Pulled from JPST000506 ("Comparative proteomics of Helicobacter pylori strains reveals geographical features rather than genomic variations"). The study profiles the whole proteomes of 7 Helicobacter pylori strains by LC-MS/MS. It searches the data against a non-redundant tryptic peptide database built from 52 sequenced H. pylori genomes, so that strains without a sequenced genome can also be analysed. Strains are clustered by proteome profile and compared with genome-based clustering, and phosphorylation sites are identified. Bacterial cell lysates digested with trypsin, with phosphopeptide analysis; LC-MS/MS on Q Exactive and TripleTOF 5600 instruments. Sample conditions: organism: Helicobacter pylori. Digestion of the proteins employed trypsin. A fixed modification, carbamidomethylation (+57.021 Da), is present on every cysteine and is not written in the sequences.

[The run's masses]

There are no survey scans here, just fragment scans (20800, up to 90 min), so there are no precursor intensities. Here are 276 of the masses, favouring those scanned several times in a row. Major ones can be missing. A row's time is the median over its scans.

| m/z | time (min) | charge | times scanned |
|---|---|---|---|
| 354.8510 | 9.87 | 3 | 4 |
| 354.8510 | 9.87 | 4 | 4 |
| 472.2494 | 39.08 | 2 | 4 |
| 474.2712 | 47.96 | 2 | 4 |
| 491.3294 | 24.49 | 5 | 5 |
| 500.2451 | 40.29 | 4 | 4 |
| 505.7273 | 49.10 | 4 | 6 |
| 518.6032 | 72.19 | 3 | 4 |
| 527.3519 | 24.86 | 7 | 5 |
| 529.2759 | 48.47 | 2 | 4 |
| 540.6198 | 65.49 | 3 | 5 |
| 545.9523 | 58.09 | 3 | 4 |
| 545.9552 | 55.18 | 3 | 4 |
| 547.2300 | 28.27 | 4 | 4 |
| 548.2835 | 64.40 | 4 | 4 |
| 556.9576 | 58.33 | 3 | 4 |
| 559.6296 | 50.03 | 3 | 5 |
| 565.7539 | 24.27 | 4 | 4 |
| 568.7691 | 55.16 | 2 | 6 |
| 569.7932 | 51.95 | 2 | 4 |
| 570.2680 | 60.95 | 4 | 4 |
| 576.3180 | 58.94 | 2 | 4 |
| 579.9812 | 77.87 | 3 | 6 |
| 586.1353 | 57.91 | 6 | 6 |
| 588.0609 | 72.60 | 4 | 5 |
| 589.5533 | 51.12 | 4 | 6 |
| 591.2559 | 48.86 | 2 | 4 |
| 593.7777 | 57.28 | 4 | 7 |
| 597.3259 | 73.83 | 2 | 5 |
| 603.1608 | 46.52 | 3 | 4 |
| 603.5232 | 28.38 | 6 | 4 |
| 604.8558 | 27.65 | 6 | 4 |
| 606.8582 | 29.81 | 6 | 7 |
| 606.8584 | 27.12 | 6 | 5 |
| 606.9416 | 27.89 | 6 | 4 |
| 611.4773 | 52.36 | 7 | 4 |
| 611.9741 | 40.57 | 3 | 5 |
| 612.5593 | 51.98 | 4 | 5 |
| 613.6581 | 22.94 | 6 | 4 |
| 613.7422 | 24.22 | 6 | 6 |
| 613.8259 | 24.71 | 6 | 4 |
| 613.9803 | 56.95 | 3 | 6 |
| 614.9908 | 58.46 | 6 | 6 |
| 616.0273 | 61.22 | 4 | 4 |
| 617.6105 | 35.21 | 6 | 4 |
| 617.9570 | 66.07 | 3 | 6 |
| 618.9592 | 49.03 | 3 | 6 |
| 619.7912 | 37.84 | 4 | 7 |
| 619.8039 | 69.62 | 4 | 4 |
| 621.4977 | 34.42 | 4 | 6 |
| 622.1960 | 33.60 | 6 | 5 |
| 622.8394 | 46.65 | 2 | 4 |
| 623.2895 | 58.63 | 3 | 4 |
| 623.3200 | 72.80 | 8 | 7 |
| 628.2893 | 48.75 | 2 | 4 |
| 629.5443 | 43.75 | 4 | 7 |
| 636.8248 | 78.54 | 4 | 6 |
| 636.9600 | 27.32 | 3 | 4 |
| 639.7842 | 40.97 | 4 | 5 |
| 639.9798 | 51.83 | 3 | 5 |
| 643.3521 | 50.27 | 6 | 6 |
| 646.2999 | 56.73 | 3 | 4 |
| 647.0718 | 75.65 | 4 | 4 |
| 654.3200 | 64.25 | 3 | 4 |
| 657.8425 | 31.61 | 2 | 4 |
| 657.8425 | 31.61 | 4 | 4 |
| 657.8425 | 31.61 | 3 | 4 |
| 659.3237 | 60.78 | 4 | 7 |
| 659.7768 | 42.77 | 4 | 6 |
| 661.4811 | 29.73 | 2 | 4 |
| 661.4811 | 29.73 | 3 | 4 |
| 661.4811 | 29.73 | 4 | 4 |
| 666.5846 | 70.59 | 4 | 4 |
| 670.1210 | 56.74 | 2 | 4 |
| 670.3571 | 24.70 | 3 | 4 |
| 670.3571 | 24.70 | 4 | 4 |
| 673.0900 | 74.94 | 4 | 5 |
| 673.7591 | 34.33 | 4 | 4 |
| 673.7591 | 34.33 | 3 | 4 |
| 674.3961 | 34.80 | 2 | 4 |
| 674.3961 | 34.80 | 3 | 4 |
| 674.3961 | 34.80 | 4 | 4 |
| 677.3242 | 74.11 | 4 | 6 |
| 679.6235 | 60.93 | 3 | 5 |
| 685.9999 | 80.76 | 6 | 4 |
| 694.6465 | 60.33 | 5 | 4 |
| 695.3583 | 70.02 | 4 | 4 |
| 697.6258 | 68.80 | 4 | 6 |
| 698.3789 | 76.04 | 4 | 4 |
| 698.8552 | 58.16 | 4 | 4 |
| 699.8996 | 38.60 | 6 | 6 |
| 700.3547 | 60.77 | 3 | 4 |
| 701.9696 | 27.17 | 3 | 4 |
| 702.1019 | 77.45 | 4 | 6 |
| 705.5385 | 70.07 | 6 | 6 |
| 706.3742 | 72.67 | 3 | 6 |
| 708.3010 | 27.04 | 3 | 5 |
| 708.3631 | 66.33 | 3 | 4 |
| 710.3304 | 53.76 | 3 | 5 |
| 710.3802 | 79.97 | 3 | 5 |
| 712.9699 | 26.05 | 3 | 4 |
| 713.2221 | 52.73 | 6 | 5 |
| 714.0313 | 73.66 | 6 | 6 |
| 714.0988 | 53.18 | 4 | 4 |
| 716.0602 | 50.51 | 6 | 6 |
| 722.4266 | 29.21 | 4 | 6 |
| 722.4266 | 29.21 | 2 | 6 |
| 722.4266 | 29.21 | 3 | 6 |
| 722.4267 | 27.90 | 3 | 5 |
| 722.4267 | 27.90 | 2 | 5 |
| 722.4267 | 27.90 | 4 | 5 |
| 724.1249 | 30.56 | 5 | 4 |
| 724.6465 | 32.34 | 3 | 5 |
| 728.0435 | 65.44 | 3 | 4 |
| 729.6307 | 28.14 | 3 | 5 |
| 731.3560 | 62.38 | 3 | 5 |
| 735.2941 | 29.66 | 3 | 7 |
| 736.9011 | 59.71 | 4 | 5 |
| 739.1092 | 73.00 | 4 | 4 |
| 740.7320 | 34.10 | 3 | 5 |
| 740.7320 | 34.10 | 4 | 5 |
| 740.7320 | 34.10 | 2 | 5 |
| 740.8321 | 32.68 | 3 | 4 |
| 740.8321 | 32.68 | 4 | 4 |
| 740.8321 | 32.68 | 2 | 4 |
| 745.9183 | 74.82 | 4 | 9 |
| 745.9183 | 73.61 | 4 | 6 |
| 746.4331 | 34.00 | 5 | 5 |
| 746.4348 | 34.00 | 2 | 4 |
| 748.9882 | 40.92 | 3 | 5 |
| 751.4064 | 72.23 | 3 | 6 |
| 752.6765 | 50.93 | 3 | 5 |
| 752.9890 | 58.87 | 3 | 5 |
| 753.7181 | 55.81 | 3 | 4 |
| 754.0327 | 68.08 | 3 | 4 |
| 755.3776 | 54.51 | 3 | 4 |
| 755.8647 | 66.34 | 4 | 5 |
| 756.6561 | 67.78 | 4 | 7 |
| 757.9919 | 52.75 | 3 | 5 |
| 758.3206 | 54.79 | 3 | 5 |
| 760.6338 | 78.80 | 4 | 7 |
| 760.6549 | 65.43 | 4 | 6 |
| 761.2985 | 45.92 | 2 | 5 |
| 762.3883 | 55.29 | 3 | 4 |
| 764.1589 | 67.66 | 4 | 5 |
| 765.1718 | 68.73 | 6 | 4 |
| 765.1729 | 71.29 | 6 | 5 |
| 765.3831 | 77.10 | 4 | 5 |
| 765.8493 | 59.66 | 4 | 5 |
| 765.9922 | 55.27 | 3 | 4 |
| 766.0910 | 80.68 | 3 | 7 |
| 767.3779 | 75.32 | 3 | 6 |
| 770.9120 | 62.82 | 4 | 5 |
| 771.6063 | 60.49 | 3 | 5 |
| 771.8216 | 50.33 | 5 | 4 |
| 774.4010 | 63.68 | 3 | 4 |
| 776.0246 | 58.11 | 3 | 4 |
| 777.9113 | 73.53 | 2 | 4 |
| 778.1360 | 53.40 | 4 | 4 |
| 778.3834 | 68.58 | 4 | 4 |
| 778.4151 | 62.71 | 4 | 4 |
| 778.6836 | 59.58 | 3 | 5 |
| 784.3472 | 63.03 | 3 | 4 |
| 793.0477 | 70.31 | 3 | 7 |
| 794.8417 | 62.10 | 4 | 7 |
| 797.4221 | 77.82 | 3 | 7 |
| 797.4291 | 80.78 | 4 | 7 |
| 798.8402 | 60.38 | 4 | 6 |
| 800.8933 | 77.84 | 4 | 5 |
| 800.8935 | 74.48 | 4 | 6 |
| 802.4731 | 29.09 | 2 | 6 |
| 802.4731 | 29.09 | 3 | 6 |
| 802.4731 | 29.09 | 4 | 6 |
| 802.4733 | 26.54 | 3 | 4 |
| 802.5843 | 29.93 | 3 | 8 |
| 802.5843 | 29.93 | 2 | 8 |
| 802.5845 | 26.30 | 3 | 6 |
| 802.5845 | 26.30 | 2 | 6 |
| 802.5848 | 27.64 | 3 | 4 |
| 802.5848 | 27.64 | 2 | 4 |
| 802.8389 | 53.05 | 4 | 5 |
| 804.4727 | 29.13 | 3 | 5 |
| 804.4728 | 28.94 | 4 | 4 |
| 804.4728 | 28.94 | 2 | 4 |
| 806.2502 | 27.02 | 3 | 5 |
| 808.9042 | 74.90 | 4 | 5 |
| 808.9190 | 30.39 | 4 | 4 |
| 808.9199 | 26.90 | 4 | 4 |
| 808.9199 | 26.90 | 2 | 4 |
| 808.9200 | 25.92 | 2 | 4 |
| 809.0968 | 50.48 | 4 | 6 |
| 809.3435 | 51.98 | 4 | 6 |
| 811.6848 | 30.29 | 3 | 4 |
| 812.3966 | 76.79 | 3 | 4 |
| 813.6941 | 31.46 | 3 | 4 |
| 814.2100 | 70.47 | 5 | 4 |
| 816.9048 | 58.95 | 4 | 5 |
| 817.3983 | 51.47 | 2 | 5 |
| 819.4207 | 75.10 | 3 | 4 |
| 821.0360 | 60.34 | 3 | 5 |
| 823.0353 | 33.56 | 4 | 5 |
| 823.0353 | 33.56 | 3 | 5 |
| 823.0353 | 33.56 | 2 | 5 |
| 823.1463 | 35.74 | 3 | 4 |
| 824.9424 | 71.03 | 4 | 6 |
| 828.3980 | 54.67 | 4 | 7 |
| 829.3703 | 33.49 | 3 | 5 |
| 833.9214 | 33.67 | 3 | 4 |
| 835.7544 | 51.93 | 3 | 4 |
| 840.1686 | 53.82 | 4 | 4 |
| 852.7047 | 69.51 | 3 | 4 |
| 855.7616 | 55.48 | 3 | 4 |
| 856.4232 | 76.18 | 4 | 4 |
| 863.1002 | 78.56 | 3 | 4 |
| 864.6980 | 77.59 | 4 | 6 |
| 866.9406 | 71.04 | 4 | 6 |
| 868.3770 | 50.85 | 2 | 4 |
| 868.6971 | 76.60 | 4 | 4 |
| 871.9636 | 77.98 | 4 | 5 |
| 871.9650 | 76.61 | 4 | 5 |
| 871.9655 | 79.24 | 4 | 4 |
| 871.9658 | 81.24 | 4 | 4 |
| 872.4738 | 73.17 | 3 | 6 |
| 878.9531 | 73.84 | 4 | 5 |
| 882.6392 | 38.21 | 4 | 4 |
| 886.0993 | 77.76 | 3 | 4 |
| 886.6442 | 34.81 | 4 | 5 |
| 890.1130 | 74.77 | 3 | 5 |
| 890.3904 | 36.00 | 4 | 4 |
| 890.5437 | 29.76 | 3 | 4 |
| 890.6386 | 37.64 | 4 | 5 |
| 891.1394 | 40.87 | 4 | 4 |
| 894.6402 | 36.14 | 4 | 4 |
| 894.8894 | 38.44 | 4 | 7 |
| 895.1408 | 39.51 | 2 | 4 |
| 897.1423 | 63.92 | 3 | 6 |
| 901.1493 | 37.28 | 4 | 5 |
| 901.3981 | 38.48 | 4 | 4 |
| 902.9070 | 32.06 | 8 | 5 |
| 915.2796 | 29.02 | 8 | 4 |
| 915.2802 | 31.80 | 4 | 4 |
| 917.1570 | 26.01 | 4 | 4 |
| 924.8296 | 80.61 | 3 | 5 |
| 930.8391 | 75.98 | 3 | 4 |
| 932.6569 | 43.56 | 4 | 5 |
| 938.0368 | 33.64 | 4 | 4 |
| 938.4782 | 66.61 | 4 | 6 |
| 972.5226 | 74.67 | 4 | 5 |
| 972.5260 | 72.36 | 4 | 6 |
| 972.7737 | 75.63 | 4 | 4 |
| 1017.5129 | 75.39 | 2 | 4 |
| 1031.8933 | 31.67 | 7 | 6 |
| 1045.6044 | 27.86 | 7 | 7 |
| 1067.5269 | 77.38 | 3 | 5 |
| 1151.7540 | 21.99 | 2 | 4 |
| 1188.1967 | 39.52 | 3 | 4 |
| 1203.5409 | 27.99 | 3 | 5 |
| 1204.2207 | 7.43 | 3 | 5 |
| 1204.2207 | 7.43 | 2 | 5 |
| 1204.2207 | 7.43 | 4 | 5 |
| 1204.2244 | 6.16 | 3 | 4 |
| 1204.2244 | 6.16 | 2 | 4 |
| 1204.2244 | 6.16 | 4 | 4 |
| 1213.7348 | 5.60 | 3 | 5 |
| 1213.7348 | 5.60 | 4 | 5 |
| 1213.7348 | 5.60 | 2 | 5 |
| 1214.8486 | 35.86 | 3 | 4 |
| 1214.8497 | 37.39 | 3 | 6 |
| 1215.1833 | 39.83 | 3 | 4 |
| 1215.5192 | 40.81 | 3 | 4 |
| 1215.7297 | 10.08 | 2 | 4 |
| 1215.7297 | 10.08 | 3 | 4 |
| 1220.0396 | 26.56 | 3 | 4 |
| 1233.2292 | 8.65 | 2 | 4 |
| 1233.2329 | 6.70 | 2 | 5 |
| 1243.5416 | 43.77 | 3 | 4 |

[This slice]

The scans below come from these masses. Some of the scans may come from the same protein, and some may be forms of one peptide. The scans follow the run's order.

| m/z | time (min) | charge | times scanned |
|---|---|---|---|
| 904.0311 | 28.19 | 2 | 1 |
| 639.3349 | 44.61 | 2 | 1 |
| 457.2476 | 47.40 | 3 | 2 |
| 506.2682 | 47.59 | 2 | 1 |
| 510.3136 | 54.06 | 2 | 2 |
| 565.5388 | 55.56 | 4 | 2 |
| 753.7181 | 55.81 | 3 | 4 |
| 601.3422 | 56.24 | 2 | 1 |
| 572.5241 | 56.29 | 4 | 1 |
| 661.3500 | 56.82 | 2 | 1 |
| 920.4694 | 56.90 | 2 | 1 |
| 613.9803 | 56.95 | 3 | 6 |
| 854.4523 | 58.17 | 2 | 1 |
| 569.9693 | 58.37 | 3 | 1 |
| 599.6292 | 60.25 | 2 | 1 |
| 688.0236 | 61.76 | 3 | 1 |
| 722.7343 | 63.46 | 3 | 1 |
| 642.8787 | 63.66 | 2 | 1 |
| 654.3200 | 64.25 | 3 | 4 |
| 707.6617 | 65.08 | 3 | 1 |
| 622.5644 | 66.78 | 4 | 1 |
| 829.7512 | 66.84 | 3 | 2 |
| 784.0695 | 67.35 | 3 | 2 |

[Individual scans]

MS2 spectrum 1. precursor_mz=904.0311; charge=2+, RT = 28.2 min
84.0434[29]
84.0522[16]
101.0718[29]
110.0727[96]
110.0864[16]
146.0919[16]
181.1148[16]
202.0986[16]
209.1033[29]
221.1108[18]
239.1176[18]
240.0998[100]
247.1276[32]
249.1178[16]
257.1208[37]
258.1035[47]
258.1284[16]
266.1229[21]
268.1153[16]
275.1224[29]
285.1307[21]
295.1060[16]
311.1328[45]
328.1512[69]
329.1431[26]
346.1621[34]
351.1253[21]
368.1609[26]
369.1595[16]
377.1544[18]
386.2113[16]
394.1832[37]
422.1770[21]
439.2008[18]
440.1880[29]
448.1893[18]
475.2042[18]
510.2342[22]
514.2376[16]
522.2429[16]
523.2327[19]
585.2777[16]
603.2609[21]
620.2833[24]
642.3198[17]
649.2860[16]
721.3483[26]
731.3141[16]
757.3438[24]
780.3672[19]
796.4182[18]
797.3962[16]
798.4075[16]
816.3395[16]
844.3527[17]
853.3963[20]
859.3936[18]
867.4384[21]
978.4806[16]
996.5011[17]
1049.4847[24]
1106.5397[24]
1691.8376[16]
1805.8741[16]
Peaks accounted for: no assignments
Peptide call: no reliable match

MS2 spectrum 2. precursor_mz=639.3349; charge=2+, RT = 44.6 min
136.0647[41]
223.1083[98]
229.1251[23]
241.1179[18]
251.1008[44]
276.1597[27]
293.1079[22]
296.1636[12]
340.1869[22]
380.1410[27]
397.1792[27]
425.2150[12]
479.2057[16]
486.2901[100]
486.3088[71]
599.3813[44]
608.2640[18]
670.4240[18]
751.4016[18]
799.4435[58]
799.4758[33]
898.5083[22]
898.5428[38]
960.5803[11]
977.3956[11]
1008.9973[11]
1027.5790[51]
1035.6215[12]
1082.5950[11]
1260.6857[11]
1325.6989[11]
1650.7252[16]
Peaks accounted for:
276.1597: y2+ +EK
486.2901: y4+ +PL
599.3813: y5+ +I
670.4240: y6+ +A
799.4435: y7+ +E
898.5083: y8+ +V
1027.5790: y9+ +E
251.1008: b2+ +SY
380.1410: b3+ +E
479.2057: b4+ +V
608.2640: b5+ +E
223.1083: a2+
340.1869: internal PLE
Peptide call: SYEVEAIPLEK, 0.99

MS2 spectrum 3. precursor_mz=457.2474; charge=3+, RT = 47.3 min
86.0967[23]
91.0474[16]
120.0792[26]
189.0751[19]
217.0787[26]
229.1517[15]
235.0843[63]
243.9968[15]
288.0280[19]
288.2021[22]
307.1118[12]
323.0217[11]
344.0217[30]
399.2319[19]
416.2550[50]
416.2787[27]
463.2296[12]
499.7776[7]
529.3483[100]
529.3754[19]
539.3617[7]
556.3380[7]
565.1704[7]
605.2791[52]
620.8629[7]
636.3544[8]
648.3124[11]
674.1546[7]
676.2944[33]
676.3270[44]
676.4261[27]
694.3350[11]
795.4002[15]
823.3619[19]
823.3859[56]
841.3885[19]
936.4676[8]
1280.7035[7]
Peaks accounted for:
288.2021: y2+ +LR
416.2550: y3+ +Q
529.3483: y4+ +L
676.4261: y5+ +F
499.7776: y8++ +HNA
841.3885: b7+
399.2319: y3-NH3+
605.2791: b5-H2O+
676.2944: b6-H2O+
823.3619: b7-H2O+
936.4676: b8-H2O+
86.0967: imm(L/I)
120.0792: imm(F)
Peptide call: EELHNAFLQLR, 0.99

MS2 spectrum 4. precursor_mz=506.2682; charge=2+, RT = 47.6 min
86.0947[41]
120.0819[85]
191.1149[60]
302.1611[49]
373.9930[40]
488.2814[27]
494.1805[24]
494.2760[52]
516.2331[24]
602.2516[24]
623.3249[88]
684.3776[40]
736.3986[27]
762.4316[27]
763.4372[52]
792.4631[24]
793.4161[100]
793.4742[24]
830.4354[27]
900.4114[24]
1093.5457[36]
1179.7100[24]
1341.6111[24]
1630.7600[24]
Peaks accounted for:
494.2760: y4+
623.3249: y5+ +E
736.3986: y6+ +L
793.4161: y7+ +G
191.1149: a2+
86.0947: imm(L/I)
120.0819: imm(F)
Peptide call: AFGLEGYVR, 0.99

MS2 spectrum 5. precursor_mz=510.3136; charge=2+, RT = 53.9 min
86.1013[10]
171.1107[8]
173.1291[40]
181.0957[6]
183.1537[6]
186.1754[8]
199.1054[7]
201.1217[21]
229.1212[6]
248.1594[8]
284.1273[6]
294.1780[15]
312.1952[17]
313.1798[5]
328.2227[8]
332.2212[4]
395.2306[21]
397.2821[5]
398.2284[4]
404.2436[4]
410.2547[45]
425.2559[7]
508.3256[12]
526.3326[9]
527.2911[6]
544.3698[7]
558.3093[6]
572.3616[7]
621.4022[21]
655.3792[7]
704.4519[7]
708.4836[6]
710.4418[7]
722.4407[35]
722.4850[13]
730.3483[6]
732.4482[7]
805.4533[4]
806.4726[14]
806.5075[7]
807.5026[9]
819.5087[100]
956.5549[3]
Peaks accounted for:
248.1594: y2+ +TK
395.2306: y3+ +F
621.4022: y5+ +LL
722.4407: y6+ +T
819.5087: y7+ +P
410.2547: y7++
201.1217: b2+ +SI
173.1291: a2+
312.1952: internal IPT
328.2227: internal TLL
Peptide call: SIPTLLFTK, 0.99

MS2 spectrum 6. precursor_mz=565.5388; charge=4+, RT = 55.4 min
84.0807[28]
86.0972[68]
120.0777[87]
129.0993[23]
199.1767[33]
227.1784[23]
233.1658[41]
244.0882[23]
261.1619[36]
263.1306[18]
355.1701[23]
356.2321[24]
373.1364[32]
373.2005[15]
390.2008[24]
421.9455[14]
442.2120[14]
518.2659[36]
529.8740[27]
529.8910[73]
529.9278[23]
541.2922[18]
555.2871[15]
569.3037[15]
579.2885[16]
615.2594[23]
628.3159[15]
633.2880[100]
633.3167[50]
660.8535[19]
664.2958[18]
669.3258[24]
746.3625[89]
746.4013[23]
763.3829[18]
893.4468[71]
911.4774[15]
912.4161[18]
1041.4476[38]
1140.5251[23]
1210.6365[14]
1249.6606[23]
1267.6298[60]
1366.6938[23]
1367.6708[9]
Peaks accounted for:
261.1619: y2+ +NK
390.2008: y3+ +E
518.2659: y4+ +Q
633.2880: y5+ +D
746.3625: y6+ +L
893.4468: y7+ +F
227.1784: b2+ +LL
541.2922: b9++
1267.6298: b11+ +EG
1366.6938: b12+ +V
199.1767: a2+
373.1364: internal DQE
84.0807: imm(K-NH3)
86.0972: imm(L/I)
Peptide call: LLETFKYEGEGVFLDQENK, 0.90

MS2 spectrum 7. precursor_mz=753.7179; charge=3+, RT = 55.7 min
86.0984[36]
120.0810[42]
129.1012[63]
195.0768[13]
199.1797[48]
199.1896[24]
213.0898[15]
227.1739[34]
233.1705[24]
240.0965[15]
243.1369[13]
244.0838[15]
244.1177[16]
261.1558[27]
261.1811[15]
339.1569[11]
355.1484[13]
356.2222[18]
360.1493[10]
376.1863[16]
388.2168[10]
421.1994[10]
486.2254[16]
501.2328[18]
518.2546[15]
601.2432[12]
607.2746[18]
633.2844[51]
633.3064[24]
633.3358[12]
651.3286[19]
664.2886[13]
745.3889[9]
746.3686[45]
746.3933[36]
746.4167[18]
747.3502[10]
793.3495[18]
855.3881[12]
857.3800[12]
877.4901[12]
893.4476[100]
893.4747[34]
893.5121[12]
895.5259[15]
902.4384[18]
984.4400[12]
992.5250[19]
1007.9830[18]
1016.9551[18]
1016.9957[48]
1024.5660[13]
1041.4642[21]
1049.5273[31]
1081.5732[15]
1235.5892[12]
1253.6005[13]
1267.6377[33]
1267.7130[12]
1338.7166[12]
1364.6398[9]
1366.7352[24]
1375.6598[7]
The same neutral mass as scan 6, at another charge and at about the same time. Shared peaks include that scan's b2+, b11+, y2+, y4+, y5+, y6+ and y7+.
Peaks accounted for:
261.1558: y2+ +NK
518.2546: y4+ +QE
633.2844: y5+ +D
746.3686: y6+ +L
893.4476: y7+ +F
1049.5273: y9+ +GV
1235.5892: y11+ +GE
1364.6398: y12+ +E
1016.9957: y17++
227.1739: b2+ +LL
356.2222: b3+ +E
1081.5732: b9+
1267.6377: b11+ +EG
129.1012: y1-H2O+
501.2328: y4-NH3+
1007.9830: y17-H2O++
877.4901: b7-H2O+
199.1797: a2+
376.1863: internal FLD
86.0984: imm(L/I)
120.0810: imm(F)
Peptide call: LLETFKYEGEGVFLDQENK, 0.99

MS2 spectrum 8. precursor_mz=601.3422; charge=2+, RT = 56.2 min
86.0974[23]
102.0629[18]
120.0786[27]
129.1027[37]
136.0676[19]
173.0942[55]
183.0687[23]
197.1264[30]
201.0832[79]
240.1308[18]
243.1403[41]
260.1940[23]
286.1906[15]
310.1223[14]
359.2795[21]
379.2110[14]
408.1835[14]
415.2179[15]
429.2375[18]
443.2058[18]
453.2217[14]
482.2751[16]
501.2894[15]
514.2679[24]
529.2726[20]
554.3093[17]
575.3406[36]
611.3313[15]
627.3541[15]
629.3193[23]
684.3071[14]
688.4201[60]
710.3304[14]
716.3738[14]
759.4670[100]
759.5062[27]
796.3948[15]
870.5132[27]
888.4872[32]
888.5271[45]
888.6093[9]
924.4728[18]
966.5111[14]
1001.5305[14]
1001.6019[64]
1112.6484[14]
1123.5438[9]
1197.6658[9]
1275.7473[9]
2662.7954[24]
Peaks accounted for:
260.1940: y2+ +LK
575.3406: y5+ +SEV
688.4201: y6+ +L
759.4670: y7+ +A
888.4872: y8+ +E
1001.6019: y9+ +L
501.2894: y9++
201.0832: b2+ +AE
443.2058: b4+ +LE
924.4728: b9-H2O+
173.0942: a2+
86.0974: imm(L/I)
Peptide call: AELEALSEVLK, 0.99

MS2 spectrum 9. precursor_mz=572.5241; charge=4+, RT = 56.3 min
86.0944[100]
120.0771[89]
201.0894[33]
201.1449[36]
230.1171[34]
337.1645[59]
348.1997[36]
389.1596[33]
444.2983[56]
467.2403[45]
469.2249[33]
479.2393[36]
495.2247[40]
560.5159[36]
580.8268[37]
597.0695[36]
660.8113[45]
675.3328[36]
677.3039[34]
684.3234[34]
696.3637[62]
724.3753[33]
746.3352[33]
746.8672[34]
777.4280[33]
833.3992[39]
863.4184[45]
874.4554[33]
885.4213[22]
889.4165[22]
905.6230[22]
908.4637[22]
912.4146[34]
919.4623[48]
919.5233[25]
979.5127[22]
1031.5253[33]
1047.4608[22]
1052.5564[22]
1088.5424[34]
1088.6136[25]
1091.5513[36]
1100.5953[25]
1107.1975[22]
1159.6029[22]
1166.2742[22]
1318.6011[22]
Peaks accounted for:
724.3753: y6+
1031.5253: y9+ +HGL
1088.5424: y10+ +G
1159.6029: y11+ +A
201.0894: b2+ +EA
495.2247: b4+ +FF
912.4146: b17-NH3++
86.0944: imm(L/I)
Peptide call: EAFFMGITACAGHGLNYSNVK, 0.90

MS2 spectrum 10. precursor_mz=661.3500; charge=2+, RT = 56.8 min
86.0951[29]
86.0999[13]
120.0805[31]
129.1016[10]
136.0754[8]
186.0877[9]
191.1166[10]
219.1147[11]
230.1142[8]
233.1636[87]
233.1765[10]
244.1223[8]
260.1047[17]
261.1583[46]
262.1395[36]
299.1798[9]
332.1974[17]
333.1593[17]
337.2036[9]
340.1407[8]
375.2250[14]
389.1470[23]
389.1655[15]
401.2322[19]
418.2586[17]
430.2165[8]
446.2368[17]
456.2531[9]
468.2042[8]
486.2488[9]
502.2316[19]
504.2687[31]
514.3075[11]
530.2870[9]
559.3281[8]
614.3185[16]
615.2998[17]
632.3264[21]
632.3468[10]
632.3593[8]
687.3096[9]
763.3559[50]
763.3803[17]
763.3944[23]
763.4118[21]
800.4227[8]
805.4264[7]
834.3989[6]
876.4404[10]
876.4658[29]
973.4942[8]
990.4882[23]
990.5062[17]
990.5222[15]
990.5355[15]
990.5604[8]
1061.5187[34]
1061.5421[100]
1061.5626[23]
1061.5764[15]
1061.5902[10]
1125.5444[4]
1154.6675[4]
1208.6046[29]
Peaks accounted for:
262.1395: y2+ +DK
375.2250: y3+ +I
504.2687: y4+ +E
632.3264: y5+ +Q
763.3559: y6+ +M
876.4404: y7+ +I
990.4882: y8+ +N
1061.5187: y9+ +A
1208.6046: y10+ +F
261.1583: b2+ +IF
332.1974: b3+ +A
446.2368: b4+ +N
559.3281: b5+ +I
129.1016: y1-H2O+
486.2488: y4-H2O+
614.3185: y5-H2O+
615.2998: y5-NH3+
430.2165: y7-NH3++
800.4227: b7-H2O+
233.1636: a2+
186.0877: internal AN
191.1166: internal FA-CO
219.1147: internal FA
260.1047: internal MQ
389.1470: internal MQE
502.2316: internal IMQE
86.0951: imm(L/I)
120.0805: imm(F)
Peptide call: IFANIMQEIDK, 0.99

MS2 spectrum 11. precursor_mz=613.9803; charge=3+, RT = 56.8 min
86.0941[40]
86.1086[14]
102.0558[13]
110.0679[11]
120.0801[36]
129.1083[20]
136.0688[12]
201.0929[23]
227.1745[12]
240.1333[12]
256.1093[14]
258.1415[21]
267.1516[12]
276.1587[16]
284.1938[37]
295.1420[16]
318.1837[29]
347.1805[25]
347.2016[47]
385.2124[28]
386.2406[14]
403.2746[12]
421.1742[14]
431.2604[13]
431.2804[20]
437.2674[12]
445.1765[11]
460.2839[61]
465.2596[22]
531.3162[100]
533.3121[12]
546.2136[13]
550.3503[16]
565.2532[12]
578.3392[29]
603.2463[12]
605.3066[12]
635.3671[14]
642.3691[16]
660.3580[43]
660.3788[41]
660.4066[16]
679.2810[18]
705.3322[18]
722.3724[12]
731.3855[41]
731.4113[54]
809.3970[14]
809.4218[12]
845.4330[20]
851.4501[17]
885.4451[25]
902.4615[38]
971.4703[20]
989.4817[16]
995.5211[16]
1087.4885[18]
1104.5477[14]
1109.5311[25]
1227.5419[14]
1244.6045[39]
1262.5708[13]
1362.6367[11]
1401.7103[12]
Peaks accounted for:
276.1587: y2+ +EK
460.2839: y4+ +IA
531.3162: y5+ +A
660.3580: y6+ +E
731.3855: y7+ +A
845.4330: y8+ +N
902.4615: y9+ +G
989.4817: y10+ +S
1262.5708: y13+ +GTD
705.3322: y14++ +F
284.1938: b3+ +IGI
431.2604: b4+ +F
578.3392: b5+ +F
635.3671: b6+ +G
1109.5311: b11+
258.1415: y2-H2O+
885.4451: y9-NH3+
971.4703: y10-H2O+
1087.4885: y11-NH3+
1362.6367: b14-H2O+
403.2746: a4+
318.1837: internal GIF
385.2124: internal AEAI
421.1742: internal FGTD
86.0941: imm(L/I)
102.0558: imm(E)
120.0801: imm(F)
Peptide call: IGIFFGTDSGNAEAIAEK, 0.99

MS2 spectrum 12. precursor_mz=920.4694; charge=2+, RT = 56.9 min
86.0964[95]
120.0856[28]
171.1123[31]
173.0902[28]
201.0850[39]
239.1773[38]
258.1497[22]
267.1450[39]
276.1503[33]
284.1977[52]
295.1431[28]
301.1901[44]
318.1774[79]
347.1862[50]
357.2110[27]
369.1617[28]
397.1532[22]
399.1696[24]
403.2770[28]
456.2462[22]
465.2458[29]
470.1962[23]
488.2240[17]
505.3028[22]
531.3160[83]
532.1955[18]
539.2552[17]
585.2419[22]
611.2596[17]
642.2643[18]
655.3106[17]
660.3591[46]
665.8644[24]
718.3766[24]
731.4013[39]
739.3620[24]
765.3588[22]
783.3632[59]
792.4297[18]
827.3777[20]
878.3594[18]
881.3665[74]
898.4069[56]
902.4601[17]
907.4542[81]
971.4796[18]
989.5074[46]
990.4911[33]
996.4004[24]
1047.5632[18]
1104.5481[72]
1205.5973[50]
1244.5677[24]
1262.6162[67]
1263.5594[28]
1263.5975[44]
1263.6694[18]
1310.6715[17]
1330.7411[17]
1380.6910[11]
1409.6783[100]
Same neutral mass as scan 11, at another charge and at about the same time. Shared peaks include scan 11's b3+, y2+, y5+, y6+, y7+ and y9+.
Peaks accounted for:
276.1503: y2+ +EK
347.1862: y3+ +A
531.3160: y5+ +AI
660.3591: y6+ +E
731.4013: y7+ +A
902.4601: y9+ +GN
989.5074: y10+ +S
1409.6783: y14+
171.1123: b2+ +IG
284.1977: b3+ +I
258.1497: y2-H2O+
971.4796: y10-H2O+
1244.5677: y13-H2O+
86.0964: imm(L/I)
Peptide call: IGIFFGTDSGNAEAIAEK, 0.99

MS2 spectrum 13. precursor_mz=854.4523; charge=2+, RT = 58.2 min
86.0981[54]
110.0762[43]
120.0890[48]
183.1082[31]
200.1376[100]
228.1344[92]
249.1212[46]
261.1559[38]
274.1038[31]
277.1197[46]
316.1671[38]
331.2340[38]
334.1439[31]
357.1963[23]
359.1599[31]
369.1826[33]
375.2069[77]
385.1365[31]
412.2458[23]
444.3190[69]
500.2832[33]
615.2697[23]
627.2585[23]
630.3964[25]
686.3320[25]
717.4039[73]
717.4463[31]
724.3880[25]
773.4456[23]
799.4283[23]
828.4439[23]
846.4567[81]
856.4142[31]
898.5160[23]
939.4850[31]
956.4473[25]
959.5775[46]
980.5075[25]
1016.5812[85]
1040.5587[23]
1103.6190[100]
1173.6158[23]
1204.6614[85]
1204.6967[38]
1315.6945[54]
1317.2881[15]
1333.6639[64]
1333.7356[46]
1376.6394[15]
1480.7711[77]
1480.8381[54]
Peaks accounted for:
331.2340: y3+ +LAK
444.3190: y4+ +L
717.4039: y7+ +SGE
846.4567: y8+ +E
1016.5812: y10+ +GL
1204.6614: y12+ +TS
1333.6639: y13+ +E
1480.7711: y14+ +F
228.1344: b2+ +NL
375.2069: b3+ +F
828.4439: y8-H2O+
1315.6945: y13-H2O+
357.1963: b3-H2O+
200.1376: a2+
274.1038: internal ESG
277.1197: internal FE
86.0981: imm(L/I)
Peptide call: NLFETSGLESGELLAK, 0.99

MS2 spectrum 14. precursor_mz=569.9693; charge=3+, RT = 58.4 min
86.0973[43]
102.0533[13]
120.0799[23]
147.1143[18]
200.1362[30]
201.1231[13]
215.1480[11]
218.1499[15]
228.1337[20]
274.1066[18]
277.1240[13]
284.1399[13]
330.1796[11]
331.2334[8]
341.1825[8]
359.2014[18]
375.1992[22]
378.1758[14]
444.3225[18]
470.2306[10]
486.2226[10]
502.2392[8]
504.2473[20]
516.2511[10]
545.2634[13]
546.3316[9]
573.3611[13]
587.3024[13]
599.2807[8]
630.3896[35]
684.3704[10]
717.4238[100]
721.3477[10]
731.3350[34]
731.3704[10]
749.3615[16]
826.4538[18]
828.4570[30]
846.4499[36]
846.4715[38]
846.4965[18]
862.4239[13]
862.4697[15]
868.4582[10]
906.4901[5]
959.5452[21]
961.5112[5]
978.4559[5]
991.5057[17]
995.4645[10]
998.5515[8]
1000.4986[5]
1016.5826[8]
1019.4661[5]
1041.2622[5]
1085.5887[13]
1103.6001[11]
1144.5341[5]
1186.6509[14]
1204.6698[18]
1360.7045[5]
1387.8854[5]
The same neutral mass as scan 13, in a different charge state and at about the same time. Shared peaks include that scan's b2+, b3+, y3+, y4+, y8+ and y10+.
Peaks accounted for:
147.1143: y1+ +K
218.1499: y2+ +A
331.2334: y3+ +L
444.3225: y4+ +L
573.3611: y5+ +E
630.3896: y6+ +G
717.4238: y7+ +S
846.4499: y8+ +E
959.5452: y9+ +L
1016.5826: y10+ +G
1103.6001: y11+ +S
228.1337: b2+ +NL
375.1992: b3+ +F
504.2473: b4+ +E
862.4239: b8+
201.1231: y2-NH3+
828.4570: y8-H2O+
998.5515: y10-H2O+
1085.5887: y11-H2O+
1186.6509: y12-H2O+
731.3350: b7-H2O+
200.1362: a2+
274.1066: internal ESG
86.0973: imm(L/I)
120.0799: imm(F)
Peptide call: NLFETSGLESGELLAK, 0.99

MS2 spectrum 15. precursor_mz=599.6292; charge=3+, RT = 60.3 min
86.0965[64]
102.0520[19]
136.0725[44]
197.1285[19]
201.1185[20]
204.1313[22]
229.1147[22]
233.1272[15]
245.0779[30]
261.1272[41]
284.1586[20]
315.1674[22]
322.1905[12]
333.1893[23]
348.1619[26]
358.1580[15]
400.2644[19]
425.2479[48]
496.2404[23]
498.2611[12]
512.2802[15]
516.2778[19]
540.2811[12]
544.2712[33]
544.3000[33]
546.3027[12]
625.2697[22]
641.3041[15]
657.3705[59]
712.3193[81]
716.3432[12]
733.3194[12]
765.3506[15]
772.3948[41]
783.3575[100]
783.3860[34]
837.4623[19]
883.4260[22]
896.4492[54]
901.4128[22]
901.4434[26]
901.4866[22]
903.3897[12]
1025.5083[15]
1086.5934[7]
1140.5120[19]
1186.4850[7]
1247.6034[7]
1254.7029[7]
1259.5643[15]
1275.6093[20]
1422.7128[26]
Peaks accounted for:
204.1313: y2+ +GK
496.2404: y4+ +YE
712.3193: y6+ +SE
783.3575: y7+ +A
896.4492: y8+ +L
1140.5120: y10+ +DE
261.1272: b2+ +M[Oxidation]L
348.1619: b3+ +S
544.2712: b5+ +PV
657.3705: b6+ +I
772.3948: b7+ +D
901.4434: b8+ +E
315.1674: y3-H2O+
765.3506: y7-H2O+
716.3432: y13-H2O++
197.1285: b2-CH4SO+
883.4260: b8-H2O+
233.1272: a2+
245.0779: internal DE
86.0965: imm(L/I)
Peptide call: M[Oxidation]LSPVIDELASEYEGK, 0.99

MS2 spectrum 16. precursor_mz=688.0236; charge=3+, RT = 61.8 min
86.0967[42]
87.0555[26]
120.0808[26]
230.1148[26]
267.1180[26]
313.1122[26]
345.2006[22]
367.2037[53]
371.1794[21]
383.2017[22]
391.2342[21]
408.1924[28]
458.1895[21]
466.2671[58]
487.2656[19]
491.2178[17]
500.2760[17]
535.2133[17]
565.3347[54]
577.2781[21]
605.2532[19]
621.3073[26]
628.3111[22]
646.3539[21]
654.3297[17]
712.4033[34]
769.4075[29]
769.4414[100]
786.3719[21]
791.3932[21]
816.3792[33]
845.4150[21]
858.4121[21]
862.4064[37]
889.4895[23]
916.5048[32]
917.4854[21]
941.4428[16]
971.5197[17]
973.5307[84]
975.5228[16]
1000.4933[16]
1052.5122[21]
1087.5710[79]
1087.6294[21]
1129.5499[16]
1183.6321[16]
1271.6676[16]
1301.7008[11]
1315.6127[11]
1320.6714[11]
Peaks accounted for:
367.2037: y3+ +GYK
466.2671: y4+ +V
565.3347: y5+ +V
712.4033: y6+ +F
769.4414: y7+ +G
916.5048: y8+ +F
973.5307: y9+ +G
487.2656: y9++
1087.5710: y10+ +N
1271.6676: y12+ +AI
628.3111: b6+
862.4064: b8+ +YA
1183.6321: y11-NH3+
1129.5499: b11-NH3+
86.0967: imm(L/I)
87.0555: imm(N)
120.0808: imm(F)
Peptide call: GLSNQQYAINGFGFVVGYK, 0.99

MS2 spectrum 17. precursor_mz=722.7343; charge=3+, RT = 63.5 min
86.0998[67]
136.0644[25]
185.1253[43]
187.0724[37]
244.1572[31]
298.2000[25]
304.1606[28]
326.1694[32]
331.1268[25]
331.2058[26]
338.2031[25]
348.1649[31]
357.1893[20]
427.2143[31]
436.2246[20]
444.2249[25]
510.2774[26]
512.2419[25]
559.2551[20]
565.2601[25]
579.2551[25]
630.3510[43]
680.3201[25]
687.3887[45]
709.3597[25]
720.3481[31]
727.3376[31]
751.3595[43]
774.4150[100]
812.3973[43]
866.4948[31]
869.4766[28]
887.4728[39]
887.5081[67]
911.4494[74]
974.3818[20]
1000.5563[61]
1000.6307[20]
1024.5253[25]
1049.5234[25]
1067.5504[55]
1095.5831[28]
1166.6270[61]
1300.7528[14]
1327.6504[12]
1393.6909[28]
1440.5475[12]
Peaks accounted for:
630.3510: y6+
887.4728: y9+ +LSG
1000.5563: y10+ +L
185.1253: b2+ +AL
1067.5504: b11+
1166.6270: b12+ +V
869.4766: y9-H2O+
1049.5234: b11-H2O+
326.1694: internal PID
331.1268: internal SGGE
Peptide call: ALAPIDGEVSNVLLSGGELSPK, 0.60

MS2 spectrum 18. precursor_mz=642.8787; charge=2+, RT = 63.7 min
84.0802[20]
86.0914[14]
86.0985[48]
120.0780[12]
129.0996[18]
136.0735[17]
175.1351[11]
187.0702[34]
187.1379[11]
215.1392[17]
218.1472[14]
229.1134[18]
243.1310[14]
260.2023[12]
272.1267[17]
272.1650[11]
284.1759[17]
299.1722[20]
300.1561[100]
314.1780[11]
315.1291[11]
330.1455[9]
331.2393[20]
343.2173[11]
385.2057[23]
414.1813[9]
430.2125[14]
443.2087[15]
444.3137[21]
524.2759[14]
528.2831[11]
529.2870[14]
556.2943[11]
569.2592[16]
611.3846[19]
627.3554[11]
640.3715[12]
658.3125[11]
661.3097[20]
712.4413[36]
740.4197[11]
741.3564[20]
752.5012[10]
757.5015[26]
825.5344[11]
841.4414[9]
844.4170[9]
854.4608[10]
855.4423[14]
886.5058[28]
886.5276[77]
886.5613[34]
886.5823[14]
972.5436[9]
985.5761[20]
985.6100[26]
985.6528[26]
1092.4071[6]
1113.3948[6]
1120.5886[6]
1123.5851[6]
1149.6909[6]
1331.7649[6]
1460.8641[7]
Peaks accounted for:
331.2393: y3+ +AIK
444.3137: y4+ +I
886.5276: y8+
985.5761: y9+ +V
187.0702: b2+ +DA
300.1561: b3+ +L
841.4414: b8+
272.1650: a3+
84.0802: imm(K-NH3)
86.0985: imm(L/I)
Peptide call: DALVEIEAIAIK, 0.90

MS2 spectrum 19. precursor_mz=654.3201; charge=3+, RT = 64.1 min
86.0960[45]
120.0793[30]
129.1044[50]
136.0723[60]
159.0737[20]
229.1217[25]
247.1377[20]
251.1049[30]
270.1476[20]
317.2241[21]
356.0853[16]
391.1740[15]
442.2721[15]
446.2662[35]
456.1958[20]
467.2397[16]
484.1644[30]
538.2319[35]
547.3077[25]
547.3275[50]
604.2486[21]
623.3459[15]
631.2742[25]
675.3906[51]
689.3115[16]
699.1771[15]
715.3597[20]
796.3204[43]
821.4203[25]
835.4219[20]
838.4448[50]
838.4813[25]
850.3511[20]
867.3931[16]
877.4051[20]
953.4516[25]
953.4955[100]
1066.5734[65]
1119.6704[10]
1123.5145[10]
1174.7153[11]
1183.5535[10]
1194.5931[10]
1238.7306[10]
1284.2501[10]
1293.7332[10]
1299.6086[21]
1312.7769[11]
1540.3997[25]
Peaks accounted for:
446.2662: y4+
547.3275: y5+ +T
675.3906: y6+ +Q
838.4448: y7+ +Y
953.4516: y8+ +D
1066.5734: y9+ +I
796.3204: b7+
1123.5145: b10+ +VID
821.4203: y7-NH3+
484.1644: b5-H2O+
86.0960: imm(L/I)
120.0793: imm(F)
Peptide call: EEDGAFFVIDYQTSLAR, 0.90

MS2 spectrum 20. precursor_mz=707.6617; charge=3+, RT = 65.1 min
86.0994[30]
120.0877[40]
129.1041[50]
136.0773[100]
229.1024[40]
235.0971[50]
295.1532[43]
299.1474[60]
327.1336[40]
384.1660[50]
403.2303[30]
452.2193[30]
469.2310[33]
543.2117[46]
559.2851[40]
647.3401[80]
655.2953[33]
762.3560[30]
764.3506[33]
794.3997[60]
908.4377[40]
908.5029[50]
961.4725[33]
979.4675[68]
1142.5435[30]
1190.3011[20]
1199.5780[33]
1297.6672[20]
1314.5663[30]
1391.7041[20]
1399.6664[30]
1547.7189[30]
Peaks accounted for:
647.3401: y6+
794.3997: y7+ +F
908.4377: y8+ +N
979.4675: y9+ +A
1142.5435: y10+ +Y
1199.5780: y11+ +G
327.1336: b2+ +YY
961.4725: y9-H2O+
136.0773: imm(Y)
Peptide call: YYGFLDYGYANFGDTNLK, 0.90

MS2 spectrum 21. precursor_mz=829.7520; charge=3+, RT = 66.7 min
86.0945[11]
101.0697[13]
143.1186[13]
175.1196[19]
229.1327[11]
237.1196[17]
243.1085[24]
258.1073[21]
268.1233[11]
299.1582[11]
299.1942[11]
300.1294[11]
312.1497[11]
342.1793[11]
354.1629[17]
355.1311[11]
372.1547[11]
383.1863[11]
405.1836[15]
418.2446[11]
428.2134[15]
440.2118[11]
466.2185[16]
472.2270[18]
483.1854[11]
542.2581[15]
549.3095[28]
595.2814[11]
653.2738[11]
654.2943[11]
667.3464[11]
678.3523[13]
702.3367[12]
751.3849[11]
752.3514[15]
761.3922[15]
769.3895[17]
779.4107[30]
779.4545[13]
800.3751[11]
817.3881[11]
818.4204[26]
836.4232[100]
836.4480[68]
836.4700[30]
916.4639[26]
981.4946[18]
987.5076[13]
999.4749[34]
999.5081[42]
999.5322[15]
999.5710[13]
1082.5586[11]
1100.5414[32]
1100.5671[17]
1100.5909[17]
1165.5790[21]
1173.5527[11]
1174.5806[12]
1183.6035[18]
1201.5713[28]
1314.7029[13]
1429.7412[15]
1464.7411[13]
Peaks accounted for:
175.1196: y1+ +R
549.3095: y4+ +NFL
678.3523: y5+ +E
779.4107: y6+ +T
836.4232: y7+ +G
999.4749: y8+ +Y
1100.5414: y9+ +T
1201.5713: y10+ +T
428.2134: b4+
542.2581: b5+ +N
769.3895: b7+ +QV
916.4639: b8+ +F
987.5076: b9+ +A
1173.5527: b11+ +AD
418.2446: y3-NH3+
761.3922: y6-H2O+
818.4204: y7-H2O+
981.4946: y8-H2O+
751.3849: b7-H2O+
752.3514: b7-NH3+
143.1186: a2+
243.1085: internal NQ
258.1073: internal QE
342.1793: internal NQV
372.1547: internal QEN
86.0945: imm(L/I)
101.0697: imm(Q)
Peptide call: GLQENQVFAADLTTYGTENFLR, 0.99

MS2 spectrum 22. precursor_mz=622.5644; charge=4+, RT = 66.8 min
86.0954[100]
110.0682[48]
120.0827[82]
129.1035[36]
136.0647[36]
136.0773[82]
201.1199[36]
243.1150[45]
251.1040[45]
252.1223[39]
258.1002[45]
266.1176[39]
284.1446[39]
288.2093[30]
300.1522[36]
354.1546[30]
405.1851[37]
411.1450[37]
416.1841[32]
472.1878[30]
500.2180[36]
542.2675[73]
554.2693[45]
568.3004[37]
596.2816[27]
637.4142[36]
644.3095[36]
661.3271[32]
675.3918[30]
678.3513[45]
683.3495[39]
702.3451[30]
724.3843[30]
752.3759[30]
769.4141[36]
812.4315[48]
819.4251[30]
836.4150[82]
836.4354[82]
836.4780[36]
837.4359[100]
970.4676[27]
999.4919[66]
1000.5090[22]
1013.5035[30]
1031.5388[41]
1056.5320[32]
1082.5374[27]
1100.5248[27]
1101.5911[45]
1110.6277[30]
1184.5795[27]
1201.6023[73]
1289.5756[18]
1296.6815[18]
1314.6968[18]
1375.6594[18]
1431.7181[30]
Same neutral mass as scan 21, at another charge and at about the same time. Recurring here: that scan's b5+, y5+, y7+, y8+ and y9+.
Peaks accounted for:
288.2093: y2+ +LR
678.3513: y5+ +ENF
836.4354: y7+ +GT
999.4919: y8+ +Y
1100.5248: y9+ +T
1201.6023: y10+ +T
1314.6968: y11+ +L
542.2675: b5+
661.3271: y5-NH3+
1082.5374: y9-H2O+
1184.5795: y10-NH3+
1296.6815: y11-H2O+
752.3759: b7-NH3+
970.4676: b9-NH3+
86.0954: imm(L/I)
120.0827: imm(F)
136.0773: imm(Y)
Peptide call: GLQENQVFAADLTTYGTENFLR, 0.90

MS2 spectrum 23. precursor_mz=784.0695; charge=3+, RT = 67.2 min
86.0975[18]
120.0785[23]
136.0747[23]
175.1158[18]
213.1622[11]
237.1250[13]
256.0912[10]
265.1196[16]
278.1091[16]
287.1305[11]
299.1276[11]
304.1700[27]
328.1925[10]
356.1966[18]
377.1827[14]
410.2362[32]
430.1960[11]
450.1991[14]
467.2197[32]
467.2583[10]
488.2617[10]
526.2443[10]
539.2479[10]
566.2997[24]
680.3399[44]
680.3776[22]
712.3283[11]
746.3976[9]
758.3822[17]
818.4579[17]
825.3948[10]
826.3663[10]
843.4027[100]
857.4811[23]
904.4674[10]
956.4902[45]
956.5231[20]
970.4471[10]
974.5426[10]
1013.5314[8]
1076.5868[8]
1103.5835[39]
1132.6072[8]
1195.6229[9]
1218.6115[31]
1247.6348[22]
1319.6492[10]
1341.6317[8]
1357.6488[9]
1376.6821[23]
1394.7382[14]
Peaks accounted for:
175.1158: y1+ +R
467.2197: y3+ +YE
566.2997: y4+ +V
680.3399: y5+ +N
843.4027: y6+ +Y
956.4902: y7+ +L
1319.6492: y10+ +TDF
818.4579: b8+
974.5426: b10+ +GV
1132.6072: b12+ +GT
1247.6348: b13+ +D
287.1305: y2-NH3+
450.1991: y3-NH3+
825.3948: y6-H2O+
826.3663: y6-NH3+
956.5231: b10-H2O+
1013.5314: b11-H2O+
1376.6821: b14-H2O+
213.1622: internal LV
237.1250: internal TY-CO
265.1196: internal TY
356.1966: internal GANL
377.1827: internal YNV
86.0975: imm(L/I)
120.0785: imm(F)
136.0747: imm(Y)
Peptide call: VGANLVTYGVGTDFLYNVYER, 0.99

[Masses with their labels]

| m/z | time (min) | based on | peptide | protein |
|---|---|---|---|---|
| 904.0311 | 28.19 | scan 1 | not assigned | - |
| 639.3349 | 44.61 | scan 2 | SYEVEAIPLEK | a variant or close relative of HP_1488 |
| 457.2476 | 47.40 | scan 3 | EELHNAFLQLR | pdxJ |
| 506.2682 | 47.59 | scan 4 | AFGLEGYVR | Aminotransferase (A0A7K1P1Q3) |
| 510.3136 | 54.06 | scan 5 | SIPTLLFTK | trxA |
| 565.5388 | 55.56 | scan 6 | LLETFKYEGEGVFLDQENK | pepA |
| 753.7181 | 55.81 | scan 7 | LLETFKYEGEGVFLDQENK | pepA |
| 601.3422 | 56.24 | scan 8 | AELEALSEVLK | a variant or close relative of Aminotransferase (A0A7K1P1Q3) |
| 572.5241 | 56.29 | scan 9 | EAFFMGITACAGHGLNYSNVK | a variant or close relative of pdxJ |
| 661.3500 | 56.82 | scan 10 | IFANIMQEIDK | hpaA |
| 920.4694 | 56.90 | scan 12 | IGIFFGTDSGNAEAIAEK | fldA |
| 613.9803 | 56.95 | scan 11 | IGIFFGTDSGNAEAIAEK | fldA |
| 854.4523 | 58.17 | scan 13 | NLFETSGLESGELLAK | pepA |
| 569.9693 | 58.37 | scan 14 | NLFETSGLESGELLAK | pepA |
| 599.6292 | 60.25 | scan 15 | M[Oxidation]LSPVIDELASEYEGK | trxA |
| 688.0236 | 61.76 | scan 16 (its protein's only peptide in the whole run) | GLSNQQYAINGFGFVVGYK | Uncharacterized protein (A0A086RS75) (rests on one peptide) |
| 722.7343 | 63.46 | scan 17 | ALAPIDGEVSNVLLSGGELSPK (uncertain) | a variant or close relative of HP_1488, if the peptide is right |
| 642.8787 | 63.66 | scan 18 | DALVEIEAIAIK | RidA family protein (A0A0L0PCU3) (or a close relative) |
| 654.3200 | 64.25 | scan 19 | EEDGAFFVIDYQTSLAR | hopF |
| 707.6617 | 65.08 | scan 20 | YYGFLDYGYANFGDTNLK | hopF |
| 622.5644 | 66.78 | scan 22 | GLQENQVFAADLTTYGTENFLR | Cytochrome c oxidase subunit III (A0AB73QH60) |
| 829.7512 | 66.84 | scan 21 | GLQENQVFAADLTTYGTENFLR | Cytochrome c oxidase subunit III (A0AB73QH60) |
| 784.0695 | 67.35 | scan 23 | VGANLVTYGVGTDFLYNVYER | hopF |

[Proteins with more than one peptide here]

- Scans 3 and 9: 2 peptides of Pyridoxine 5'-phosphate synthase (pdxJ, Q9ZJ29) or of its close relatives.
- Scans 4 and 8: 2 peptides of Aminotransferase (F7218_06625, A0A7K1P1Q3) or of its close relatives.
- Scans 5 and 15: 2 peptides of Thioredoxin (trxA, P66928). These scans cover residues 35-50 and 72-80 of its 106 residues.
- Scans 6, 7, 13 and 14: 2 peptides of Cytosol aminopeptidase (pepA, O25294). These scans cover residues 38-56 and 392-407 of its 496 residues.
- Scans 19, 20 and 23: 3 peptides of Hop family outer membrane protein HopF (hopF, A0ABD7CBK3). These scans cover residues 24-40 and 337-375 of its 480 residues.